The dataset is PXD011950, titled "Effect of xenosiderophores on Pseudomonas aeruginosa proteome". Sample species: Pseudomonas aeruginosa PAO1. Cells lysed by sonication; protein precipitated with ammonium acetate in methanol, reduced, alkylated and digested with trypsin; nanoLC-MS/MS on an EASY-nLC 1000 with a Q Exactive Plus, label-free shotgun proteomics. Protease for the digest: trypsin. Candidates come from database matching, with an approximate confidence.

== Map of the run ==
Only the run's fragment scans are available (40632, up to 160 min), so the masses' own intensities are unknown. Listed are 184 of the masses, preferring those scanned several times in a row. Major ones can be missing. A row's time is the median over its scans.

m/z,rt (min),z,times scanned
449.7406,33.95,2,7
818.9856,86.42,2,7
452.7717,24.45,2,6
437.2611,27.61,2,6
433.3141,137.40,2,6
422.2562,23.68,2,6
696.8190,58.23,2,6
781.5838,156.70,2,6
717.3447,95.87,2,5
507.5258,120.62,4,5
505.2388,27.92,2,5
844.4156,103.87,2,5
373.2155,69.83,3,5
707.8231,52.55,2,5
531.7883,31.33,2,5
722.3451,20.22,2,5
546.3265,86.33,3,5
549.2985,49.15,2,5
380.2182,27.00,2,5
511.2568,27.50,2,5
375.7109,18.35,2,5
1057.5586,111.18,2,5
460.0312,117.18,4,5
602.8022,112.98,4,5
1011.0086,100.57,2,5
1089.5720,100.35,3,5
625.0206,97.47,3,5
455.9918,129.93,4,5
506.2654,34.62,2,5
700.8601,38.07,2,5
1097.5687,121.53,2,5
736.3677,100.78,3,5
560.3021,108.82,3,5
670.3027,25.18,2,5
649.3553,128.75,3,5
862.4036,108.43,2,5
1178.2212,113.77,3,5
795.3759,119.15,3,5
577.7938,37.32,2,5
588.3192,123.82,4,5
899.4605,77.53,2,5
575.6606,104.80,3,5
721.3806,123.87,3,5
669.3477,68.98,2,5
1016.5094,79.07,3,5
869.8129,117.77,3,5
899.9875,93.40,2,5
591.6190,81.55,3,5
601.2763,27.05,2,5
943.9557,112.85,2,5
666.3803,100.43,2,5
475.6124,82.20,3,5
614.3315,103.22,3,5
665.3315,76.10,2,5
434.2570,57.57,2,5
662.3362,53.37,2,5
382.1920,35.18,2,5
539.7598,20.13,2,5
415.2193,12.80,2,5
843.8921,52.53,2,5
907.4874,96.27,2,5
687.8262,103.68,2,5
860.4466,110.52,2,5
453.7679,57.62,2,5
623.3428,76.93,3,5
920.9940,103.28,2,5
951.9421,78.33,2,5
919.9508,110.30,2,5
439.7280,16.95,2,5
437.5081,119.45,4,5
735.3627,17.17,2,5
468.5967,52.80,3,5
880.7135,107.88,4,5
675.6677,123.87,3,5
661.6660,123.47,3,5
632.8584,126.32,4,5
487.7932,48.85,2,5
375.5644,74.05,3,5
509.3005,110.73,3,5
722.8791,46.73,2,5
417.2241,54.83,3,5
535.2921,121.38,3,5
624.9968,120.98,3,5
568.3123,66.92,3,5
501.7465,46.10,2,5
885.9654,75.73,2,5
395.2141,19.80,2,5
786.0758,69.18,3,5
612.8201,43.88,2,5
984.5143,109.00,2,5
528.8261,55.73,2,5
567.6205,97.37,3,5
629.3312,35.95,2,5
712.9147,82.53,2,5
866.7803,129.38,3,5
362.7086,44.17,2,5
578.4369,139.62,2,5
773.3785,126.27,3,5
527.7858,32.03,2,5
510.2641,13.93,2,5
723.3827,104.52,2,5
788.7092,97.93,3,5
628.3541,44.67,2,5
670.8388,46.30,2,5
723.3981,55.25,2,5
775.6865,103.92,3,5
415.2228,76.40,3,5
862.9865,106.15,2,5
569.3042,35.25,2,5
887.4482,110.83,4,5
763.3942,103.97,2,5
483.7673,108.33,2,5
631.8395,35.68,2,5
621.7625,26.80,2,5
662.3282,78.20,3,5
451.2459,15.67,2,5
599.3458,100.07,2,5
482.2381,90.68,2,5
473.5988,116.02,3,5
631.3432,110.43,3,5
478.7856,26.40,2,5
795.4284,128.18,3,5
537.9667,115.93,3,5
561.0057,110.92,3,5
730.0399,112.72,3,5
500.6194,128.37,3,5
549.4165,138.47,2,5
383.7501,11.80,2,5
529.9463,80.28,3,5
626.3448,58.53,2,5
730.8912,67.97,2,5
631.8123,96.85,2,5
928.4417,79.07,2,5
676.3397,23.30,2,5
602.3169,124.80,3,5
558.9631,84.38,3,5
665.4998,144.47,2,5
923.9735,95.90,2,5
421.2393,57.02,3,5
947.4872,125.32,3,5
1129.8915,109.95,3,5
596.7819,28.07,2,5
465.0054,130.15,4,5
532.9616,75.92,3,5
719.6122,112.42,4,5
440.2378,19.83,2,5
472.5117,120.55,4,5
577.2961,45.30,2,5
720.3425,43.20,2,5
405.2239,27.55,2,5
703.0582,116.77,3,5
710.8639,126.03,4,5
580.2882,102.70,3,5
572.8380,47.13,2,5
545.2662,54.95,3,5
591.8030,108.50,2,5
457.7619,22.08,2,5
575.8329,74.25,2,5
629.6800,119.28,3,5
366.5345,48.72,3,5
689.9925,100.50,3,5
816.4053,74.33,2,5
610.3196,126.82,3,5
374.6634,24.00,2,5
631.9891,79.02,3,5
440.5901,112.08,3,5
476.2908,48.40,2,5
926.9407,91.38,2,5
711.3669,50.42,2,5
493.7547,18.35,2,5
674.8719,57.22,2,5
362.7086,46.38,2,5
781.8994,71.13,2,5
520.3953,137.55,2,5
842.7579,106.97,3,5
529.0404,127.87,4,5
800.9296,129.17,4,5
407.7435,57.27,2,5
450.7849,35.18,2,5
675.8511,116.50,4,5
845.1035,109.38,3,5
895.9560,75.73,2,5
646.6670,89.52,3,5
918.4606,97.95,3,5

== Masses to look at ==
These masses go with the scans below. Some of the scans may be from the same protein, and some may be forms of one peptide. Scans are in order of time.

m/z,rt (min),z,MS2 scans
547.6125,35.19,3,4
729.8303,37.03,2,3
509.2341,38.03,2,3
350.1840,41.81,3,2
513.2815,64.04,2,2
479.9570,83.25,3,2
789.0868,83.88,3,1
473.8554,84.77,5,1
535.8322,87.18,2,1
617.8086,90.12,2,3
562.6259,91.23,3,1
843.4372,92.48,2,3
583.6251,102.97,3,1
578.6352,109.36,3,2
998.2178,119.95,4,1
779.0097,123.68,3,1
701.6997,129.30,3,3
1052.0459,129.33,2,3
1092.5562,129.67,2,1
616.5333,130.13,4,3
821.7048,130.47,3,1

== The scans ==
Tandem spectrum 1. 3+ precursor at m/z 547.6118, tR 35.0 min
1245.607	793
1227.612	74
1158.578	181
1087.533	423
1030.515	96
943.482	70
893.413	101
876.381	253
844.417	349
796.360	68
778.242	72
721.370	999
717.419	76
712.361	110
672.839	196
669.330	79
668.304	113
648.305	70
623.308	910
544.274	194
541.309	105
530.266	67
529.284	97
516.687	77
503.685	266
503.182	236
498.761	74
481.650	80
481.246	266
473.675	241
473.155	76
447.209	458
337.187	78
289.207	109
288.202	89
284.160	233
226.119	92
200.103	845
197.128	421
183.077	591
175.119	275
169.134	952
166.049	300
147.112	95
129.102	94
Fragment assignments:
mz,ion
147.112,y1 +K
541.309,y4 +HEK
844.417,y7 +SSE
943.482,y8 +V
1030.515,y9 +S
1087.533,y10 +G
544.274,y10++
1158.578,y11 +A
1245.607,y12 +S
623.308,y12++
672.839,y13++ +V
721.370,y14++ +P
481.246,y14+++
200.103,b2 +AQ
129.102,y1-H2O
1227.612,y12-H2O
712.361,y14-H2O++
183.077,b2-NH3
169.134,int. PV-CO
197.128,int. PV
226.119,int. QP
284.160,int. PVS
Peptide candidates:
1. AQPVSAGSVSSEHEKK	high
From: 2-oxoglutarate dehydrogenase E1 component (sucA, Q9I3D3)

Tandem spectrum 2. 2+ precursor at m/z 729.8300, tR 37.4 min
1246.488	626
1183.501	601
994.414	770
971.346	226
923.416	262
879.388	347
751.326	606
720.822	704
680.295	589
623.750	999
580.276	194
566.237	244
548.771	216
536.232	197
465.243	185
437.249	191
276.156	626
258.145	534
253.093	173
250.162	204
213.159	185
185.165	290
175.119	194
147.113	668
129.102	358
Fragment assignments:
mz,ion
147.113,y1 +K
276.156,y2 +E
536.232,y4 +ME
680.295,y6 +GS
751.326,y7 +A
879.388,y8 +Q
994.414,y9 +D
566.237,y10++ +H
1246.488,y11 +D
623.750,y11++
213.159,b2 +VI
465.243,b4 +DH
580.276,b5 +D
923.416,b9
1183.501,b11 +ME
129.102,y1-H2O
258.145,y2-H2O
185.165,a2
437.249,a4
720.822,parent-H2O++
253.093,int. DH
Peptide candidates:
1. VIDHDQAGSMEEK	high
From: Sulfate adenylyltransferase subunit 2 (cysD, O50273)

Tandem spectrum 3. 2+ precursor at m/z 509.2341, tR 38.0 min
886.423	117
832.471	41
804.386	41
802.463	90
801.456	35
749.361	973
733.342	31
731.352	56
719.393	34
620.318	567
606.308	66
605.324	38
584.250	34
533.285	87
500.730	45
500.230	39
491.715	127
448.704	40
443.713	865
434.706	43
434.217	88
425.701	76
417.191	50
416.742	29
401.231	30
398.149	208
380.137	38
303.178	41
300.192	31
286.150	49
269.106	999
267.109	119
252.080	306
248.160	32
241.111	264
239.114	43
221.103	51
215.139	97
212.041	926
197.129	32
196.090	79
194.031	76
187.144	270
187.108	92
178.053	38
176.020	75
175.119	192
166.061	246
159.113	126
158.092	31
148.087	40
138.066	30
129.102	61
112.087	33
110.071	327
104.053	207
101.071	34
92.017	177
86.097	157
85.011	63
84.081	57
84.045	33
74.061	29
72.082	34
Fragment assignments:
mz,ion
175.119,y1 +R
303.178,y2 +Q
434.217,y3 +M
533.285,y4 +V
620.318,y5 +S
749.361,y6 +E
886.423,y7 +H
443.713,y7++
269.106,b2 +MH
398.149,b3 +E
584.250,b5 +SV
158.092,y1-NH3
286.150,y2-NH3
417.191,y3-NH3
731.352,y6-H2O
434.706,y7-H2O++
380.137,b3-H2O
241.111,a2
500.230,parent-H2O++
159.113,int. SV-CO
187.108,int. SV
239.114,int. HE-CO
267.109,int. HE
72.082,Imm-V
84.045,Imm-E-H2O
101.071,Imm-Q
104.053,Imm-M
110.071,Imm-H
112.087,Imm-R-NH3
500.730,parent-H2O++ isotope
Peptide candidates:
1. MHESVMQR	high
From: 2-oxoglutarate dehydrogenase E1 component (sucA, Q9I3D3)

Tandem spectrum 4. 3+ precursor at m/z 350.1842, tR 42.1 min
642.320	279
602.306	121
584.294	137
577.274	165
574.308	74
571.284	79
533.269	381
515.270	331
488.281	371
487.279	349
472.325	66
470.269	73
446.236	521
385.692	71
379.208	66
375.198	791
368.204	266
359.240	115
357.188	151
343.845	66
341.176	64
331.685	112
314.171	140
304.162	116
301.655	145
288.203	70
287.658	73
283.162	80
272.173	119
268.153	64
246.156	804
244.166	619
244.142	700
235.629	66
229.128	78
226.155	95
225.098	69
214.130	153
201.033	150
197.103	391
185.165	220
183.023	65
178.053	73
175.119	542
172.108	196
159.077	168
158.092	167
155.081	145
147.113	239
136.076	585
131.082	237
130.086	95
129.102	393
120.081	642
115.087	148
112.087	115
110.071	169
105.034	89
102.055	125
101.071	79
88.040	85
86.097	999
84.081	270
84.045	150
Fragment assignments:
mz,ion
175.119,y1 +R
246.156,y2 +A
375.198,y3 +E
446.236,y4 +A
533.269,y5 +S
214.130,b2 +GR
368.204,b4 +PG
515.270,b5 +F
602.306,b6 +S
301.655,b6++
158.092,y1-NH3
229.128,y2-NH3
357.188,y3-H2O
197.103,b2-NH3
584.294,b6-H2O
487.279,a5
574.308,a6
343.845,parent-H2O+++
84.045,Imm-E-H2O
102.055,Imm-E
112.087,Imm-R-NH3
120.081,Imm-F
Peptide candidates:
1. GRPGFSAEAR as its M+1 isotope	high
From: 2-oxoglutarate dehydrogenase E1 component (sucA, Q9I3D3)

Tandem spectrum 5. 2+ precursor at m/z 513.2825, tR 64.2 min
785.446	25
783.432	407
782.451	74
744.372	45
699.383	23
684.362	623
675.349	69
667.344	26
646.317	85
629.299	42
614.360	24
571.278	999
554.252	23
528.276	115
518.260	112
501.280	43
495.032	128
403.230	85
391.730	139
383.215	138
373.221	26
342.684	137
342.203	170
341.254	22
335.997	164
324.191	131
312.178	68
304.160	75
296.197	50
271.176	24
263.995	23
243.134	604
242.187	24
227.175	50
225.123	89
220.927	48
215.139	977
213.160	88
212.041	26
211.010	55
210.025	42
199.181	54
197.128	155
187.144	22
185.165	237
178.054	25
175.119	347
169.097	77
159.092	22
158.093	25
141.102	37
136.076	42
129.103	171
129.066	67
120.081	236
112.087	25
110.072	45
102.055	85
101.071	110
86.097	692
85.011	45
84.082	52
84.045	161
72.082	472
Fragment assignments:
mz,ion
175.119,y1 +R
312.178,y2 +H
383.215,y3 +A
571.278,y5 +GM
684.362,y6 +I
342.684,y6++
783.432,y7 +V
243.134,b2 +EI
342.203,b3 +V
158.093,y1-NH3
554.252,y5-NH3
225.123,b2-H2O
324.191,b3-H2O
102.055,a1
215.139,a2
185.165,int. IV-CO
213.160,int. IV
72.082,Imm-V
84.045,Imm-E-H2O
86.097,Imm-L/I
110.072,Imm-H
112.087,Imm-R-NH3
Peptide candidates:
1. EIVIGMAHR	high
From: 2-oxoglutarate dehydrogenase E1 component (sucA, Q9I3D3)

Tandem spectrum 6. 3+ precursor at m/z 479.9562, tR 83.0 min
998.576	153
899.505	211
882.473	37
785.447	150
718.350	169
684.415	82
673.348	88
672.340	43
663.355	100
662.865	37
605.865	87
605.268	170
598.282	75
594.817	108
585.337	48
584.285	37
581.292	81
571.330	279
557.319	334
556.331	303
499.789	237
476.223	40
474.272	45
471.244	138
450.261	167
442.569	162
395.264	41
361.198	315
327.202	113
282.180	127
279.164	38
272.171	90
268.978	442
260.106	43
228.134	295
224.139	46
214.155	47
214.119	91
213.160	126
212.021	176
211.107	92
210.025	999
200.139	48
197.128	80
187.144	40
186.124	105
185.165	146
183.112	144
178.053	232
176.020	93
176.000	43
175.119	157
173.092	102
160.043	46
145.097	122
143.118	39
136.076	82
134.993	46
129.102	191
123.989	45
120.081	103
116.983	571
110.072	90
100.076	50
Fragment assignments:
mz,ion
175.119,y1 +R
272.171,y2 +P
571.330,y5 +GKN
684.415,y6 +L
899.505,y8 +NT
450.261,y8++
998.576,y9 +V
499.789,y9++
556.331,y10++ +L
605.865,y11++ +V
228.134,b2 +LN
327.202,b3 +V
882.473,y8-NH3
211.107,b2-NH3
200.139,a2
Peptide candidates:
1. LNVLVNTLGKNPR	high
From: 2-oxoglutarate dehydrogenase E1 component (sucA, Q9I3D3)

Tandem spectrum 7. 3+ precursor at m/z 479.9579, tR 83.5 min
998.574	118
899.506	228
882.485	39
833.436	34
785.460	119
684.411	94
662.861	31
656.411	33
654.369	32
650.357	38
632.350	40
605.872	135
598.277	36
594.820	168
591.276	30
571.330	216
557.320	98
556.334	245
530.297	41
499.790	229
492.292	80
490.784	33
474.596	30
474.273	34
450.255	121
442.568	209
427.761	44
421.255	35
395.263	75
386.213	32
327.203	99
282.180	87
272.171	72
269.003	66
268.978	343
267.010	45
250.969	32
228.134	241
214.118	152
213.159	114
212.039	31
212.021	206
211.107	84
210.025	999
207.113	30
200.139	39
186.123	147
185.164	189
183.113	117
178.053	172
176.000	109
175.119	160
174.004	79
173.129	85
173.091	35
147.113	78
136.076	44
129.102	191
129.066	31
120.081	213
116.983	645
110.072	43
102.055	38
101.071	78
The same precursor as scan 6 and at about the same time. Recurring here: scan 6's y5, y6, y8, y8++, y9, y9++, y10++ and y11++.
Fragment assignments:
mz,ion
175.119,y1 +R
272.171,y2 +P
386.213,y3 +N
571.330,y5 +GK
684.411,y6 +L
785.460,y7 +T
899.506,y8 +N
450.255,y8++
998.574,y9 +V
499.790,y9++
556.334,y10++ +L
605.872,y11++ +V
228.134,b2 +LN
327.203,b3 +V
882.485,y8-NH3
490.784,y9-H2O++
654.369,y12-NH3++
211.107,b2-NH3
200.139,a2
Peptide candidates:
1. LNVLVNTLGKNPR	high
From: 2-oxoglutarate dehydrogenase E1 component (sucA, Q9I3D3)

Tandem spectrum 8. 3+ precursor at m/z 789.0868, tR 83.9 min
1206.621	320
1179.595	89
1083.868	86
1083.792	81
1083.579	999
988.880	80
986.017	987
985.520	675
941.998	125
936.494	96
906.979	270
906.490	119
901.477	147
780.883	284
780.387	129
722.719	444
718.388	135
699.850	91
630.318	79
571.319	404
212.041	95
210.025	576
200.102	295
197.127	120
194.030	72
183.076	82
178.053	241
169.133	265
Against scan 1, the neutral mass is about 724.42 Da heavier. Recurring here: scan 1's b2. Moved by the same mass, divided by the ion's charge: that scan's y10++ to 906.490 (y16++ here), y12++ to 985.520 (y18++ here), y14++ to 1083.579 (y20++ here), y14+++ to 722.719 (y20+++ here).
Fragment assignments:
mz,ion
906.490,y16++
941.998,y17++ +A
985.520,y18++ +S
1083.579,y20++ +PV
722.719,y20+++
200.102,b2 +AQ
183.076,b2-NH3
780.387,b9-NH3
986.017,y18++ isotope
Peptide candidates:
1. AQPVSAGSVSSEHEKKQVEVLR	low
From: 2-oxoglutarate dehydrogenase E1 component (sucA, Q9I3D3), if the peptide is right

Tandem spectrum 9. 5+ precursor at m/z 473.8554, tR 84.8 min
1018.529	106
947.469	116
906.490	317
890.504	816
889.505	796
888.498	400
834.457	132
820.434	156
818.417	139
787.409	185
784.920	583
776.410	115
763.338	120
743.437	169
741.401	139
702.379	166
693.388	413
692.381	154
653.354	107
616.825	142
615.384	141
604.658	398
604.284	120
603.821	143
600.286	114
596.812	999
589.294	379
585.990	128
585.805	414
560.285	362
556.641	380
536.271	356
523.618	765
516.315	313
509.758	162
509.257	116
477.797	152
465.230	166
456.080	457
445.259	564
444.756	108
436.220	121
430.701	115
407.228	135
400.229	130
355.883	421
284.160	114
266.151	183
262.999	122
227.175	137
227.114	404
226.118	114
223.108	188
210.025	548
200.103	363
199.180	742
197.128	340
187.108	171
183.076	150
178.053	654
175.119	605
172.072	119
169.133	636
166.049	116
Fragment assignments:
mz,ion
175.119,y1 +R
516.315,y4 +EVL
615.384,y5 +V
743.437,y6 +Q
741.401,y12++
784.920,y13++ +S
523.618,y13+++
834.457,y14++ +V
556.641,y14+++
906.490,y16++ +GS
604.658,y16+++
200.103,b2 +AQ
776.410,y13-NH3++
183.076,b2-NH3
266.151,int. PVS-H2O
284.160,int. PVS
Peptide candidates:
1. AQPVSAGSVSSEHEKKQVEVLR	fairly high
From: 2-oxoglutarate dehydrogenase E1 component (sucA, Q9I3D3)

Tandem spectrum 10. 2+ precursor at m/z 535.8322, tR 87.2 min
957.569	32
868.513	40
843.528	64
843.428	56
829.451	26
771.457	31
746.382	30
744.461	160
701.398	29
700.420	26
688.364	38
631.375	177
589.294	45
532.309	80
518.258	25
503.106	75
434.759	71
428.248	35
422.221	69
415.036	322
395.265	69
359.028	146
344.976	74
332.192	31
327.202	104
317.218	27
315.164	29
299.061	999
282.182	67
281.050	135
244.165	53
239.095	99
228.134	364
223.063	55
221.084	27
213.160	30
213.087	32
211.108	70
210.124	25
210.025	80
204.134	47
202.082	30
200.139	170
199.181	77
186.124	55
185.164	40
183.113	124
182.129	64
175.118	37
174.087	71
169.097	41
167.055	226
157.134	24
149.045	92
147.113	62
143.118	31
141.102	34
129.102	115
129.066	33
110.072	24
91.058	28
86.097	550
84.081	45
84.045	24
Against scan 6, this peptide measures about 367.20 Da lighter. Recurring here: that scan's b2 and b3. Moved by the same mass: that scan's y5 to 204.134 (y2 here), y6 to 317.218 (y3 here), y8 to 532.309 (y5 here), y9 to 631.375 (y6 here).
Fragment assignments:
mz,ion
147.113,y1 +K
204.134,y2 +G
317.218,y3 +L
532.309,y5 +NT
631.375,y6 +V
744.461,y7 +L
843.528,y8 +V
957.569,y9 +N
228.134,b2 +LN
327.202,b3 +V
129.102,y1-H2O
186.124,y2-H2O
210.124,b2-H2O
211.108,b2-NH3
200.139,a2
315.164,int. VNT
428.248,int. LVNT
84.081,Imm-K-NH3
86.097,Imm-L/I
Peptide candidates:
1. LNVLVNTLGK	high
From: 2-oxoglutarate dehydrogenase E1 component (sucA, Q9I3D3)

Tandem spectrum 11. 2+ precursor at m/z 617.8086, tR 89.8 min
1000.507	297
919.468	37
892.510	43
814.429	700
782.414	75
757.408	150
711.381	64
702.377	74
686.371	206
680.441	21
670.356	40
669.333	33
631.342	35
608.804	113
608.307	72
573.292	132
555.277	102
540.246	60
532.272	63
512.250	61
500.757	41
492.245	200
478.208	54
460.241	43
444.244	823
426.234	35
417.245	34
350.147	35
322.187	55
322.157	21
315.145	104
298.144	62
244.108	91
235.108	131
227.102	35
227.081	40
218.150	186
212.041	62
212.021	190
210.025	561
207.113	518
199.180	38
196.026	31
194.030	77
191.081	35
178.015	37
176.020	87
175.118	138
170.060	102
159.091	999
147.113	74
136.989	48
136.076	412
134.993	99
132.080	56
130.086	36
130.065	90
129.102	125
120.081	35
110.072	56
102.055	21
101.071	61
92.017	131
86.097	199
Fragment assignments:
mz,ion
147.113,y1 +K
218.150,y2 +A
444.244,y4 +PE
573.292,y5 +E
686.371,y6 +L
757.408,y7 +A
814.429,y8 +G
1000.507,y9 +W
500.757,y9++
235.108,b2 +AY
478.208,b4 +WG
129.102,y1-H2O
130.086,y1-NH3
426.234,y4-H2O
555.277,y5-H2O
492.245,y9-NH3++
207.113,a2
608.804,parent-H2O++
227.102,int. EP
244.108,int. WG
315.145,int. WGA
322.157,int. YW-CO
350.147,int. YW
86.097,Imm-L/I
102.055,Imm-E
136.076,Imm-Y
159.091,Imm-W
Peptide candidates:
1. AYWGALEPEAK	high
From: dTDP-glucose 4,6-dehydratase (rmlB, Q9HU24)

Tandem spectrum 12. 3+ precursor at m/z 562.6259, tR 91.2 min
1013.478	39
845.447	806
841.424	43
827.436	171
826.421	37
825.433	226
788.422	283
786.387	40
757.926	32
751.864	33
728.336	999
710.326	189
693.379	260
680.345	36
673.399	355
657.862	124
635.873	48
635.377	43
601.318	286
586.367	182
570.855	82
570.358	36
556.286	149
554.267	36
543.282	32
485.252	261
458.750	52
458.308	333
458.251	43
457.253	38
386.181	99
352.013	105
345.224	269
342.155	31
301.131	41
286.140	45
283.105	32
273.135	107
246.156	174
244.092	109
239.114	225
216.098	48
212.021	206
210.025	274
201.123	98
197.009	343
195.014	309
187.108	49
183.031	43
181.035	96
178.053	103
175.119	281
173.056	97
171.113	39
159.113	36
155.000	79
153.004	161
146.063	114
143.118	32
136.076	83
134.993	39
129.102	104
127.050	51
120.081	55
Fragment assignments:
mz,ion
175.119,y1 +R
246.156,y2 +A
345.224,y3 +V
458.308,y4 +L
586.367,y5 +Q
673.399,y6 +S
788.422,y7 +D
845.447,y8 +G
601.318,y12++
239.114,b2 +HT
386.181,b3 +F
485.252,b4 +V
556.286,b5 +A
728.336,b7 +GD
841.424,b8 +I
1013.478,b10 +GD
827.436,y8-H2O
710.326,b7-H2O
457.253,a4
143.118,int. VA-CO
171.113,int. VA
173.056,int. GD
216.098,int. SQ
244.092,int. AGD
286.140,int. GDI
120.081,Imm-F
Peptide candidates:
1. HTFVAGDIGDSQLVAR	high
From: dTDP-glucose 4,6-dehydratase (rmlB, Q9HU24)

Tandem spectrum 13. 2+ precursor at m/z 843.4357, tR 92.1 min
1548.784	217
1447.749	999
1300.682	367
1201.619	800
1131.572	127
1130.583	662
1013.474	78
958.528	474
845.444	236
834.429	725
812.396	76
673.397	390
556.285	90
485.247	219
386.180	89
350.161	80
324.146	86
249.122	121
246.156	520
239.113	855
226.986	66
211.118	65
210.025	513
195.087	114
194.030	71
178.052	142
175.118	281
Same neutral mass as scan 12, at another charge. The peaks in common include that scan's b3, b4, b5, b10, y1, y2, y6 and y8.
Fragment assignments:
mz,ion
175.118,y1 +R
246.156,y2 +A
673.397,y6
845.444,y8 +GD
958.528,y9 +I
1130.583,y11 +GD
1201.619,y12 +A
1300.682,y13 +V
1447.749,y14 +F
1548.784,y15 +T
239.113,b2 +HT
386.180,b3 +F
485.247,b4 +V
556.285,b5 +A
1013.474,b10
211.118,a2
834.429,parent-H2O++
249.122,int. TF
Peptide candidates:
1. HTFVAGDIGDSQLVAR	high
From: dTDP-glucose 4,6-dehydratase (rmlB, Q9HU24)

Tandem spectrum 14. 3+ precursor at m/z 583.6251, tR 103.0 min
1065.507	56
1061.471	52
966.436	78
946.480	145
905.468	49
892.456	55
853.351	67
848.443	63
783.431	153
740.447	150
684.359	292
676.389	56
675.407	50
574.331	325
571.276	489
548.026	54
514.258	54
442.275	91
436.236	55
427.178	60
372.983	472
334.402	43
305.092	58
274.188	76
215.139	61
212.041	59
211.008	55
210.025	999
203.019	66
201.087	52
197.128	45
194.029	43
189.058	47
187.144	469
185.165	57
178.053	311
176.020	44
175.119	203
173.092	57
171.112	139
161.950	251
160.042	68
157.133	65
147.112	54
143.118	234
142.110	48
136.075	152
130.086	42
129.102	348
Relative to scan 5, this peptide measures about 723.30 Da heavier. Shared peaks include scan 5's y1, y5, y6 and y7. Moved by the same mass: that scan's b2 to 966.436 (b9 here), b3 to 1065.507 (b10 here).
Fragment assignments:
mz,ion
175.119,y1 +R
514.258,y4 +MAH
571.276,y5 +G
684.359,y6 +I
783.431,y7 +V
305.092,b3 +C[Carbamidomethyl]GS
853.351,b8
427.178,b8++
966.436,b9 +I
1065.507,b10 +V
136.075,Imm-Y
Peptide candidates:
1. C[Carbamidomethyl]GSYGAKEIVIGMAHR	fairly high
From: 2-oxoglutarate dehydrogenase E1 component (sucA, Q9I3D3)

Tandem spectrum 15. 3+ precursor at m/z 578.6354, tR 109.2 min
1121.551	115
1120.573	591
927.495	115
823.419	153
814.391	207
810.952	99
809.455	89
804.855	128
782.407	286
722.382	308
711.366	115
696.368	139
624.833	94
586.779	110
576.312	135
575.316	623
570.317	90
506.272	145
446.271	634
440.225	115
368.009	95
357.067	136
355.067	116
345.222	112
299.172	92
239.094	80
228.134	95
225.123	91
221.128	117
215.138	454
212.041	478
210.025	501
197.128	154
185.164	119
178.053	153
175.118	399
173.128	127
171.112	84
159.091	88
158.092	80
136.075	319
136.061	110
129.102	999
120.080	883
Fragment assignments:
mz,ion
175.118,y1 +R
345.222,y3 +GI
446.271,y4 +T
575.316,y5 +E
722.382,y6 +F
823.419,y7 +T
1120.573,y10 +PAE
624.833,y11++ +K
782.407,b7
158.092,y1-NH3
225.123,b2-H2O
215.138,a2
171.112,int. LG
120.080,Imm-F
159.091,Imm-W
Peptide candidates:
1. ELGWKPAETFETGIR	high
From: dTDP-glucose 4,6-dehydratase (rmlB, Q9HU24)

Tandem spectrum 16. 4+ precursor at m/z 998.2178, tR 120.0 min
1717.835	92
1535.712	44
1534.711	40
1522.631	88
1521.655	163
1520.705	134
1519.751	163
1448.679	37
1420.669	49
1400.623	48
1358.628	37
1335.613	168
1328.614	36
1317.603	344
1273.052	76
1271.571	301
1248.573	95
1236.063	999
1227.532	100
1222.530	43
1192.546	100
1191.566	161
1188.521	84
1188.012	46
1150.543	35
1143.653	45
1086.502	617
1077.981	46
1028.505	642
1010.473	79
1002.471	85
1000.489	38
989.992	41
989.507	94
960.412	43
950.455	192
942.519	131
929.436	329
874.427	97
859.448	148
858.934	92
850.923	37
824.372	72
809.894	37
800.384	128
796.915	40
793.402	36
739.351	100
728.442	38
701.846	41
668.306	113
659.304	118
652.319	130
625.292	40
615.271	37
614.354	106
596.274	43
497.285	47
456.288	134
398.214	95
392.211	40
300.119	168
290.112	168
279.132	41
Fragment assignments:
mz,ion
392.211,y4
652.319,y6 +PY
739.351,y7 +S
950.455,y9 +PN
1002.471,y17++
1086.502,y19++ +PA
1236.063,y22++ +PSD
824.372,y22+++
1271.571,y23++ +A
398.214,b3 +FLH
497.285,b4 +V
800.384,b7 +STD
929.436,b8 +E
1028.505,b9 +V
1191.566,b10 +Y
1248.573,b11 +G
1335.613,b12 +S
668.306,b12++
1448.679,b13 +L
1519.751,b14 +A
1520.705,b27++
1077.981,y19-NH3++
1227.532,y22-NH3++
1317.603,b12-H2O
659.304,b12-H2O++
300.119,int. PSD
615.271,int. PSDPAF
Peptide candidates:
1. FLHVSTDEVYGSLAPSDPAFTENNRYEPNSPYSASK	fairly high
From: dTDP-glucose 4,6-dehydratase (rmlB, Q9HU24)

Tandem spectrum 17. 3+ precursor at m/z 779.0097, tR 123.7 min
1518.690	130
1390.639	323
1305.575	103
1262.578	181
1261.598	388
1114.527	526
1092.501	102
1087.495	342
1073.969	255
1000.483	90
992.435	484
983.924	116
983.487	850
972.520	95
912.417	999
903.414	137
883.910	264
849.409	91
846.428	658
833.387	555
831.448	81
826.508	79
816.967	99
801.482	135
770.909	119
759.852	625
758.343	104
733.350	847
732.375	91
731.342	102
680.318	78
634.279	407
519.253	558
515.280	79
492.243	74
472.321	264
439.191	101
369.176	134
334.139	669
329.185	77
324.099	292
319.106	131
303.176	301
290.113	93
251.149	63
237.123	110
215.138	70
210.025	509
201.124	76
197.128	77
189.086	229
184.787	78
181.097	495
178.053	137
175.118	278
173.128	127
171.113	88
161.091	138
Fragment assignments:
mz,ion
175.118,y1 +R
303.176,y2 +Q
519.253,y4 +SE
634.279,y5 +D
733.350,y6 +V
846.428,y7 +I
983.487,y8 +H
492.243,y8++
1114.527,y9 +M
1261.598,y10 +F
1390.639,y11 +E
731.342,y12++ +A
1518.690,y13 +G
759.852,y13++
833.387,y14++ +F
883.910,y15++ +T
912.417,y16++ +G
992.435,y17++ +C[Carbamidomethyl]
1073.969,y18++ +Y
189.086,b2 +ST
903.414,y16-H2O++
983.924,y17-NH3++
334.139,b3-H2O
161.091,a2
251.149,int. HI
319.106,int. C[Carbamidomethyl]GT
324.099,int. YC[Carbamidomethyl]
Peptide candidates:
1. STYC[Carbamidomethyl]GTFGAEFMHIVDSEQR	high
From: 2-oxoglutarate dehydrogenase E1 component (sucA, Q9I3D3)

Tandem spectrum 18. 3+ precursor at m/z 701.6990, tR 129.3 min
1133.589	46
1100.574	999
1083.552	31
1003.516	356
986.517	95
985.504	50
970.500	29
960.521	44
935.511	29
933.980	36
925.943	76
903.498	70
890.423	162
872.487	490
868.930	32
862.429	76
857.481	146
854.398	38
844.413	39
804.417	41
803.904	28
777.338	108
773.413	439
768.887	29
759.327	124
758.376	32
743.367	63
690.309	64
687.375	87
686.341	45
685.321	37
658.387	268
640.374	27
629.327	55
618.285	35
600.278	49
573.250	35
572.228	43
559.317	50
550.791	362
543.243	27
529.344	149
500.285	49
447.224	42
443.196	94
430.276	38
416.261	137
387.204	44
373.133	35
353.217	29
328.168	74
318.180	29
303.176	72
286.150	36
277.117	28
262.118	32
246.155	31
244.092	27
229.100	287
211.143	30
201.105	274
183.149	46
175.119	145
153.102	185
Fragment assignments:
mz,ion
175.119,y1 +R
303.176,y2 +Q
416.261,y3 +I
529.344,y4 +I
658.387,y5 +E
773.413,y6 +D
872.487,y7 +V
550.791,y9++ +PM
318.180,b3 +FGL
447.224,b4 +E
690.309,b7 +GGE
777.338,b8 +S
890.423,b9 +L
1003.516,b10 +I
286.150,y2-NH3
640.374,y5-H2O
1083.552,y9-NH3
759.327,b8-H2O
985.504,b10-H2O
862.429,a9
183.149,int. IP-CO
201.105,int. PM-CO
211.143,int. IP
229.100,int. PM
244.092,int. EGG
328.168,int. PMV
373.133,int. EGGE
443.196,int. PMVD
685.321,int. PMVDEI
Peptide candidates:
1. FGLEGGESLIPMVDEIIQR	high
From: 2-oxoglutarate dehydrogenase E1 component (sucA, Q9I3D3)
Probable co-eluting peptide: EQFNVPIAAFEGIQEALAR, 3+, precursor 701.70. Ions: y2 246.155, y4 430.276, y5 559.317, b5 618.285, y6 687.375, y8 857.481, b9 970.500, y10 1133.589

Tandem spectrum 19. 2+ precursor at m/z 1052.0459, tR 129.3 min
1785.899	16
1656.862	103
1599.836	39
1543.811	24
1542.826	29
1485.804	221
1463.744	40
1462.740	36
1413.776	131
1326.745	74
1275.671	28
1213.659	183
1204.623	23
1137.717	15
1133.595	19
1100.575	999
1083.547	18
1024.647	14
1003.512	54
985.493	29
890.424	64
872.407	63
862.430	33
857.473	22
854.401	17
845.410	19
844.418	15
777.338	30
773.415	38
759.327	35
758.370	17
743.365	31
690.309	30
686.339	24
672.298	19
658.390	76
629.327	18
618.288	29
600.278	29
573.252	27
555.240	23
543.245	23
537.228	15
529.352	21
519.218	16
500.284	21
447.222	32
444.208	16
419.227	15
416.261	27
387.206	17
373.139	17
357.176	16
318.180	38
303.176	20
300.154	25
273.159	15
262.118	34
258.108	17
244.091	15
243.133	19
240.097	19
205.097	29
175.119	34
The same neutral mass as scan 18, at another charge and at about the same time. Shared peaks include scan 18's b9, b10, y1, y2, y3, y4, y5 and y6.
Fragment assignments:
mz,ion
175.119,y1 +R
303.176,y2 +Q
416.261,y3 +I
529.352,y4 +I
658.390,y5 +E
773.415,y6 +D
1213.659,y10
1326.745,y11 +L
1413.776,y12 +S
1542.826,y13 +E
1599.836,y14 +G
1656.862,y15 +G
1785.899,y16 +E
205.097,b2 +FG
318.180,b3 +L
447.222,b4 +E
690.309,b7 +GGE
777.338,b8 +S
890.424,b9 +L
1003.512,b10 +I
1100.575,b11 +P
1083.547,y9-NH3
672.298,b7-H2O
759.327,b8-H2O
872.407,b9-H2O
985.493,b10-H2O
419.227,a4
862.430,a9
243.133,int. LE
244.091,int. EGG
300.154,int. GLE
357.176,int. GLEG
Peptide candidates:
1. FGLEGGESLIPMVDEIIQR	high
From: 2-oxoglutarate dehydrogenase E1 component (sucA, Q9I3D3)
Probable co-eluting peptide: EQFNVPIAAFEGIQEALAR, 2+, precursor 1052.05. Ions: b2 258.108, b4 519.218, b5 618.288, y10 1133.595, y11 1204.623, y12 1275.671, y14 1485.804

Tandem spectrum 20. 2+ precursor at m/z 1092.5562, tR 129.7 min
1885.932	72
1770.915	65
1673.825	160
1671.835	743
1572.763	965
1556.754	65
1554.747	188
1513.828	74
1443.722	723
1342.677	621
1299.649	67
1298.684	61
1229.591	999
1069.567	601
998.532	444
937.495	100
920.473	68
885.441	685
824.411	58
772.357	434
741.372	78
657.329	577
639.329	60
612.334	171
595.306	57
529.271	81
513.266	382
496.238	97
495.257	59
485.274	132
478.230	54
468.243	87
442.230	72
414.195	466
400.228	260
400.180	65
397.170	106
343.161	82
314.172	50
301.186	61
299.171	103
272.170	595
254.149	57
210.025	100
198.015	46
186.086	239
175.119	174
Fragment assignments:
mz,ion
175.119,y1 +R
272.170,y2 +P
400.228,y3 +Q
529.271,y4 +E
657.329,y5 +Q
772.357,y6 +D
885.441,y7 +L
998.532,y8 +I
1069.567,y9 +A
1229.591,y10 +C[Carbamidomethyl]
1342.677,y11 +L
1443.722,y12 +T
1572.763,y13 +E
1671.835,y14 +V
1770.915,y15 +V
1885.932,y16 +D
186.086,b2 +AN
299.171,b3 +L
414.195,b4 +D
513.266,b5 +V
612.334,b6 +V
741.372,b7 +E
1299.649,b12
1554.747,y13-H2O
397.170,b4-NH3
495.257,b5-H2O
496.238,b5-NH3
595.306,b6-NH3
824.411,b8-H2O
937.495,b9-H2O
485.274,a5
314.172,int. DVV
343.161,int. NLD
442.230,int. NLDV
Peptide candidates:
1. ANLDVVETLC[Carbamidomethyl]AILDQEQPR	high
From: dTDP-glucose 4,6-dehydratase (rmlB, Q9HU24)

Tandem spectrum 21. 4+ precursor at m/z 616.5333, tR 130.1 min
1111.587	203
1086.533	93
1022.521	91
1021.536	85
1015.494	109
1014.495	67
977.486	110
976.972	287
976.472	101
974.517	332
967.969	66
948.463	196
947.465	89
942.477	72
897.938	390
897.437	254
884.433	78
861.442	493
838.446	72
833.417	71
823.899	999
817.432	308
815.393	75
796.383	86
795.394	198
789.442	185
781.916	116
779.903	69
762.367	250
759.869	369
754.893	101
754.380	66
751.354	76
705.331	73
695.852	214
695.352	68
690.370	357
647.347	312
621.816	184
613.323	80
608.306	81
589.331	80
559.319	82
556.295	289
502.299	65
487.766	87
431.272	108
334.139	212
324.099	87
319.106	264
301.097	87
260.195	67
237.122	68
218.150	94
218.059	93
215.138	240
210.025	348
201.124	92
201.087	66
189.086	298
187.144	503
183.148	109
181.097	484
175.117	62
Against scan 17, the neutral mass is about 128.10 Da heavier. The peaks in common include scan 17's b2. Moved by the same mass: that scan's y2 to 431.272 (y3 here), y4 to 647.347 (y5 here), y5 to 762.367 (y6 here), y6 to 861.442 (y7 here), y7 to 974.517 (y8 here).
Fragment assignments:
mz,ion
431.272,y3 +QRK
647.347,y5 +SE
762.367,y6 +D
861.442,y7 +V
974.517,y8 +I
487.766,y8++
1111.587,y9 +H
556.295,y9++
621.816,y10++ +M
695.352,y11++ +F
759.869,y12++ +E
795.394,y13++ +A
823.899,y14++ +G
897.437,y15++ +F
976.472,y17++ +GT
189.086,b2 +ST
751.354,y12-NH3++
815.393,y14-NH3++
334.139,b3-H2O
201.087,int. AE
218.059,int. C[Carbamidomethyl]G
301.097,int. C[Carbamidomethyl]GT-H2O
319.106,int. C[Carbamidomethyl]GT
324.099,int. YC[Carbamidomethyl]
897.938,y15++ isotope
Peptide candidates:
1. STYC[Carbamidomethyl]GTFGAEFMHIVDSEQRK	high
From: 2-oxoglutarate dehydrogenase E1 component (sucA, Q9I3D3)

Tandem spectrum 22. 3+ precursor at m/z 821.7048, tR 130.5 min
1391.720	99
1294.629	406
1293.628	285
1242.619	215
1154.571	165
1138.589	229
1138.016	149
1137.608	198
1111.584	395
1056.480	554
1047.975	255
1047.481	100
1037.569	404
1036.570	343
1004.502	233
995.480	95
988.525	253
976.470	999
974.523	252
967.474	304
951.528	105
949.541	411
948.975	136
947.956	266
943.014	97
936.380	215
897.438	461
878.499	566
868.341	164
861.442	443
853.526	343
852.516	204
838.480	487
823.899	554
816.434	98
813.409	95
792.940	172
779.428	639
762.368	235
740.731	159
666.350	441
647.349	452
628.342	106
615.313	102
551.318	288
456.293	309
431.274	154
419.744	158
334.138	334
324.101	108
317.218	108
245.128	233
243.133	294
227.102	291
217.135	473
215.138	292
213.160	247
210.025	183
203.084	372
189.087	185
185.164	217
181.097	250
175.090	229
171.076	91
The same neutral mass as scan 21, in a different charge state and at about the same time. The peaks in common include that scan's y5, y6, y7, y8, y9, y14++, y15++ and y17++.
Fragment assignments:
mz,ion
431.274,y3 +QRK
647.349,y5 +SE
762.368,y6 +D
861.442,y7 +V
974.523,y8 +I
1111.584,y9 +H
1242.619,y10 +M
823.899,y14++
897.438,y15++ +F
947.956,y16++ +T
976.470,y17++ +G
1056.480,y18++ +C[Carbamidomethyl]
1138.016,y19++ +Y
189.087,b2 +ST
967.474,y17-H2O++
1047.481,y18-H2O++
1047.975,y18-NH3++
171.076,b2-H2O
334.138,b3-H2O
Peptide candidates:
1. STYC[Carbamidomethyl]GTFGAEFMHIVDSEQRK	high
From: 2-oxoglutarate dehydrogenase E1 component (sucA, Q9I3D3)

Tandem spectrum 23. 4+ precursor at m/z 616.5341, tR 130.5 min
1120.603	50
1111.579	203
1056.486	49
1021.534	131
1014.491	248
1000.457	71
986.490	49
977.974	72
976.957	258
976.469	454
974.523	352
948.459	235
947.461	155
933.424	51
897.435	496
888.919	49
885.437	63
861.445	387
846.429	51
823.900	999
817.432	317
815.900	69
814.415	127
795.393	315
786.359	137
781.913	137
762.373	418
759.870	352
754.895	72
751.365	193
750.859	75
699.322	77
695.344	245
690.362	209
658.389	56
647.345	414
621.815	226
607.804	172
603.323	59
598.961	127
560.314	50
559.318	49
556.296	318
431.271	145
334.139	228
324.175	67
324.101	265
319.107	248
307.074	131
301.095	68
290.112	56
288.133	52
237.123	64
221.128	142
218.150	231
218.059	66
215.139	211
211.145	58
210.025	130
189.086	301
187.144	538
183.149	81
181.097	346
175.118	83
The same precursor as scan 21 and at about the same time. Shared peaks include that scan's y9++, y10++, y11++, y12++, y13++, y14++, y15++ and y17++.
Fragment assignments:
mz,ion
431.271,y3 +QRK
560.314,y4 +E
647.345,y5 +S
324.175,y5++
762.373,y6 +D
861.445,y7 +V
974.523,y8 +I
1111.579,y9 +H
556.296,y9++
621.815,y10++ +M
695.344,y11++ +F
759.870,y12++ +E
795.393,y13++ +A
823.900,y14++ +G
897.435,y15++ +F
976.469,y17++ +GT
1056.486,y18++ +C[Carbamidomethyl]
189.086,b2 +ST
750.859,y12-H2O++
888.919,y15-NH3++
334.139,b3-H2O
218.059,int. C[Carbamidomethyl]G
301.095,int. C[Carbamidomethyl]GT-H2O
319.107,int. C[Carbamidomethyl]GT
324.101,int. YC[Carbamidomethyl]
Peptide candidates:
1. STYC[Carbamidomethyl]GTFGAEFMHIVDSEQRK	high
From: 2-oxoglutarate dehydrogenase E1 component (sucA, Q9I3D3)

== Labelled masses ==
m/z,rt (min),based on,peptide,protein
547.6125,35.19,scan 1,AQPVSAGSVSSEHEKK,sucA
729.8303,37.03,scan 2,VIDHDQAGSMEEK,cysD
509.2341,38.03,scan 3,MHESVMQR,sucA
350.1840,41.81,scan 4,GRPGFSAEAR as its M+1 isotope,sucA
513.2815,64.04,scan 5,EIVIGMAHR,sucA
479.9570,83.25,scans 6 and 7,LNVLVNTLGKNPR,sucA
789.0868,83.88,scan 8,AQPVSAGSVSSEHEKKQVEVLR (uncertain),"sucA, if the peptide is right"
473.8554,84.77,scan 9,AQPVSAGSVSSEHEKKQVEVLR,sucA
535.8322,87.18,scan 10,LNVLVNTLGK,sucA
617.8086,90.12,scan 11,AYWGALEPEAK,rmlB
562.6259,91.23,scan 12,HTFVAGDIGDSQLVAR,rmlB
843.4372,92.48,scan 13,HTFVAGDIGDSQLVAR,rmlB
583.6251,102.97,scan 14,C[Carbamidomethyl]GSYGAKEIVIGMAHR,sucA
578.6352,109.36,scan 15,ELGWKPAETFETGIR,rmlB
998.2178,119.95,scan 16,FLHVSTDEVYGSLAPSDPAFTENNRYEPNSPYSASK,rmlB
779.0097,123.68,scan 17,STYC[Carbamidomethyl]GTFGAEFMHIVDSEQR,sucA
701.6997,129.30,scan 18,FGLEGGESLIPMVDEIIQR,sucA
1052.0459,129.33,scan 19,FGLEGGESLIPMVDEIIQR,sucA
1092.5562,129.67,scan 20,ANLDVVETLC[Carbamidomethyl]AILDQEQPR,rmlB
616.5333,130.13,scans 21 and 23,STYC[Carbamidomethyl]GTFGAEFMHIVDSEQRK,sucA
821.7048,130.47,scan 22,STYC[Carbamidomethyl]GTFGAEFMHIVDSEQRK,sucA

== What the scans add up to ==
- Scans 1, 3, 4, 5, 6, 7, 9, 10, 14, 17, 18, 19, 21, 22 and 23: 11 peptides of 2-oxoglutarate dehydrogenase E1 component (sucA, Q9I3D3). These scans cover residues 1-8, 77-98, 166-186, 197-206, 233-267 and 270-282 of its 943 residues. Scan 8 may belong here too.
- Scans 11, 12, 13, 15, 16 and 20: 5 peptides of dTDP-glucose 4,6-dehydratase (rmlB, Q9HU24). These scans cover residues 52-67, 113-123, 128-163, 257-275 and 308-322 of its 352 residues.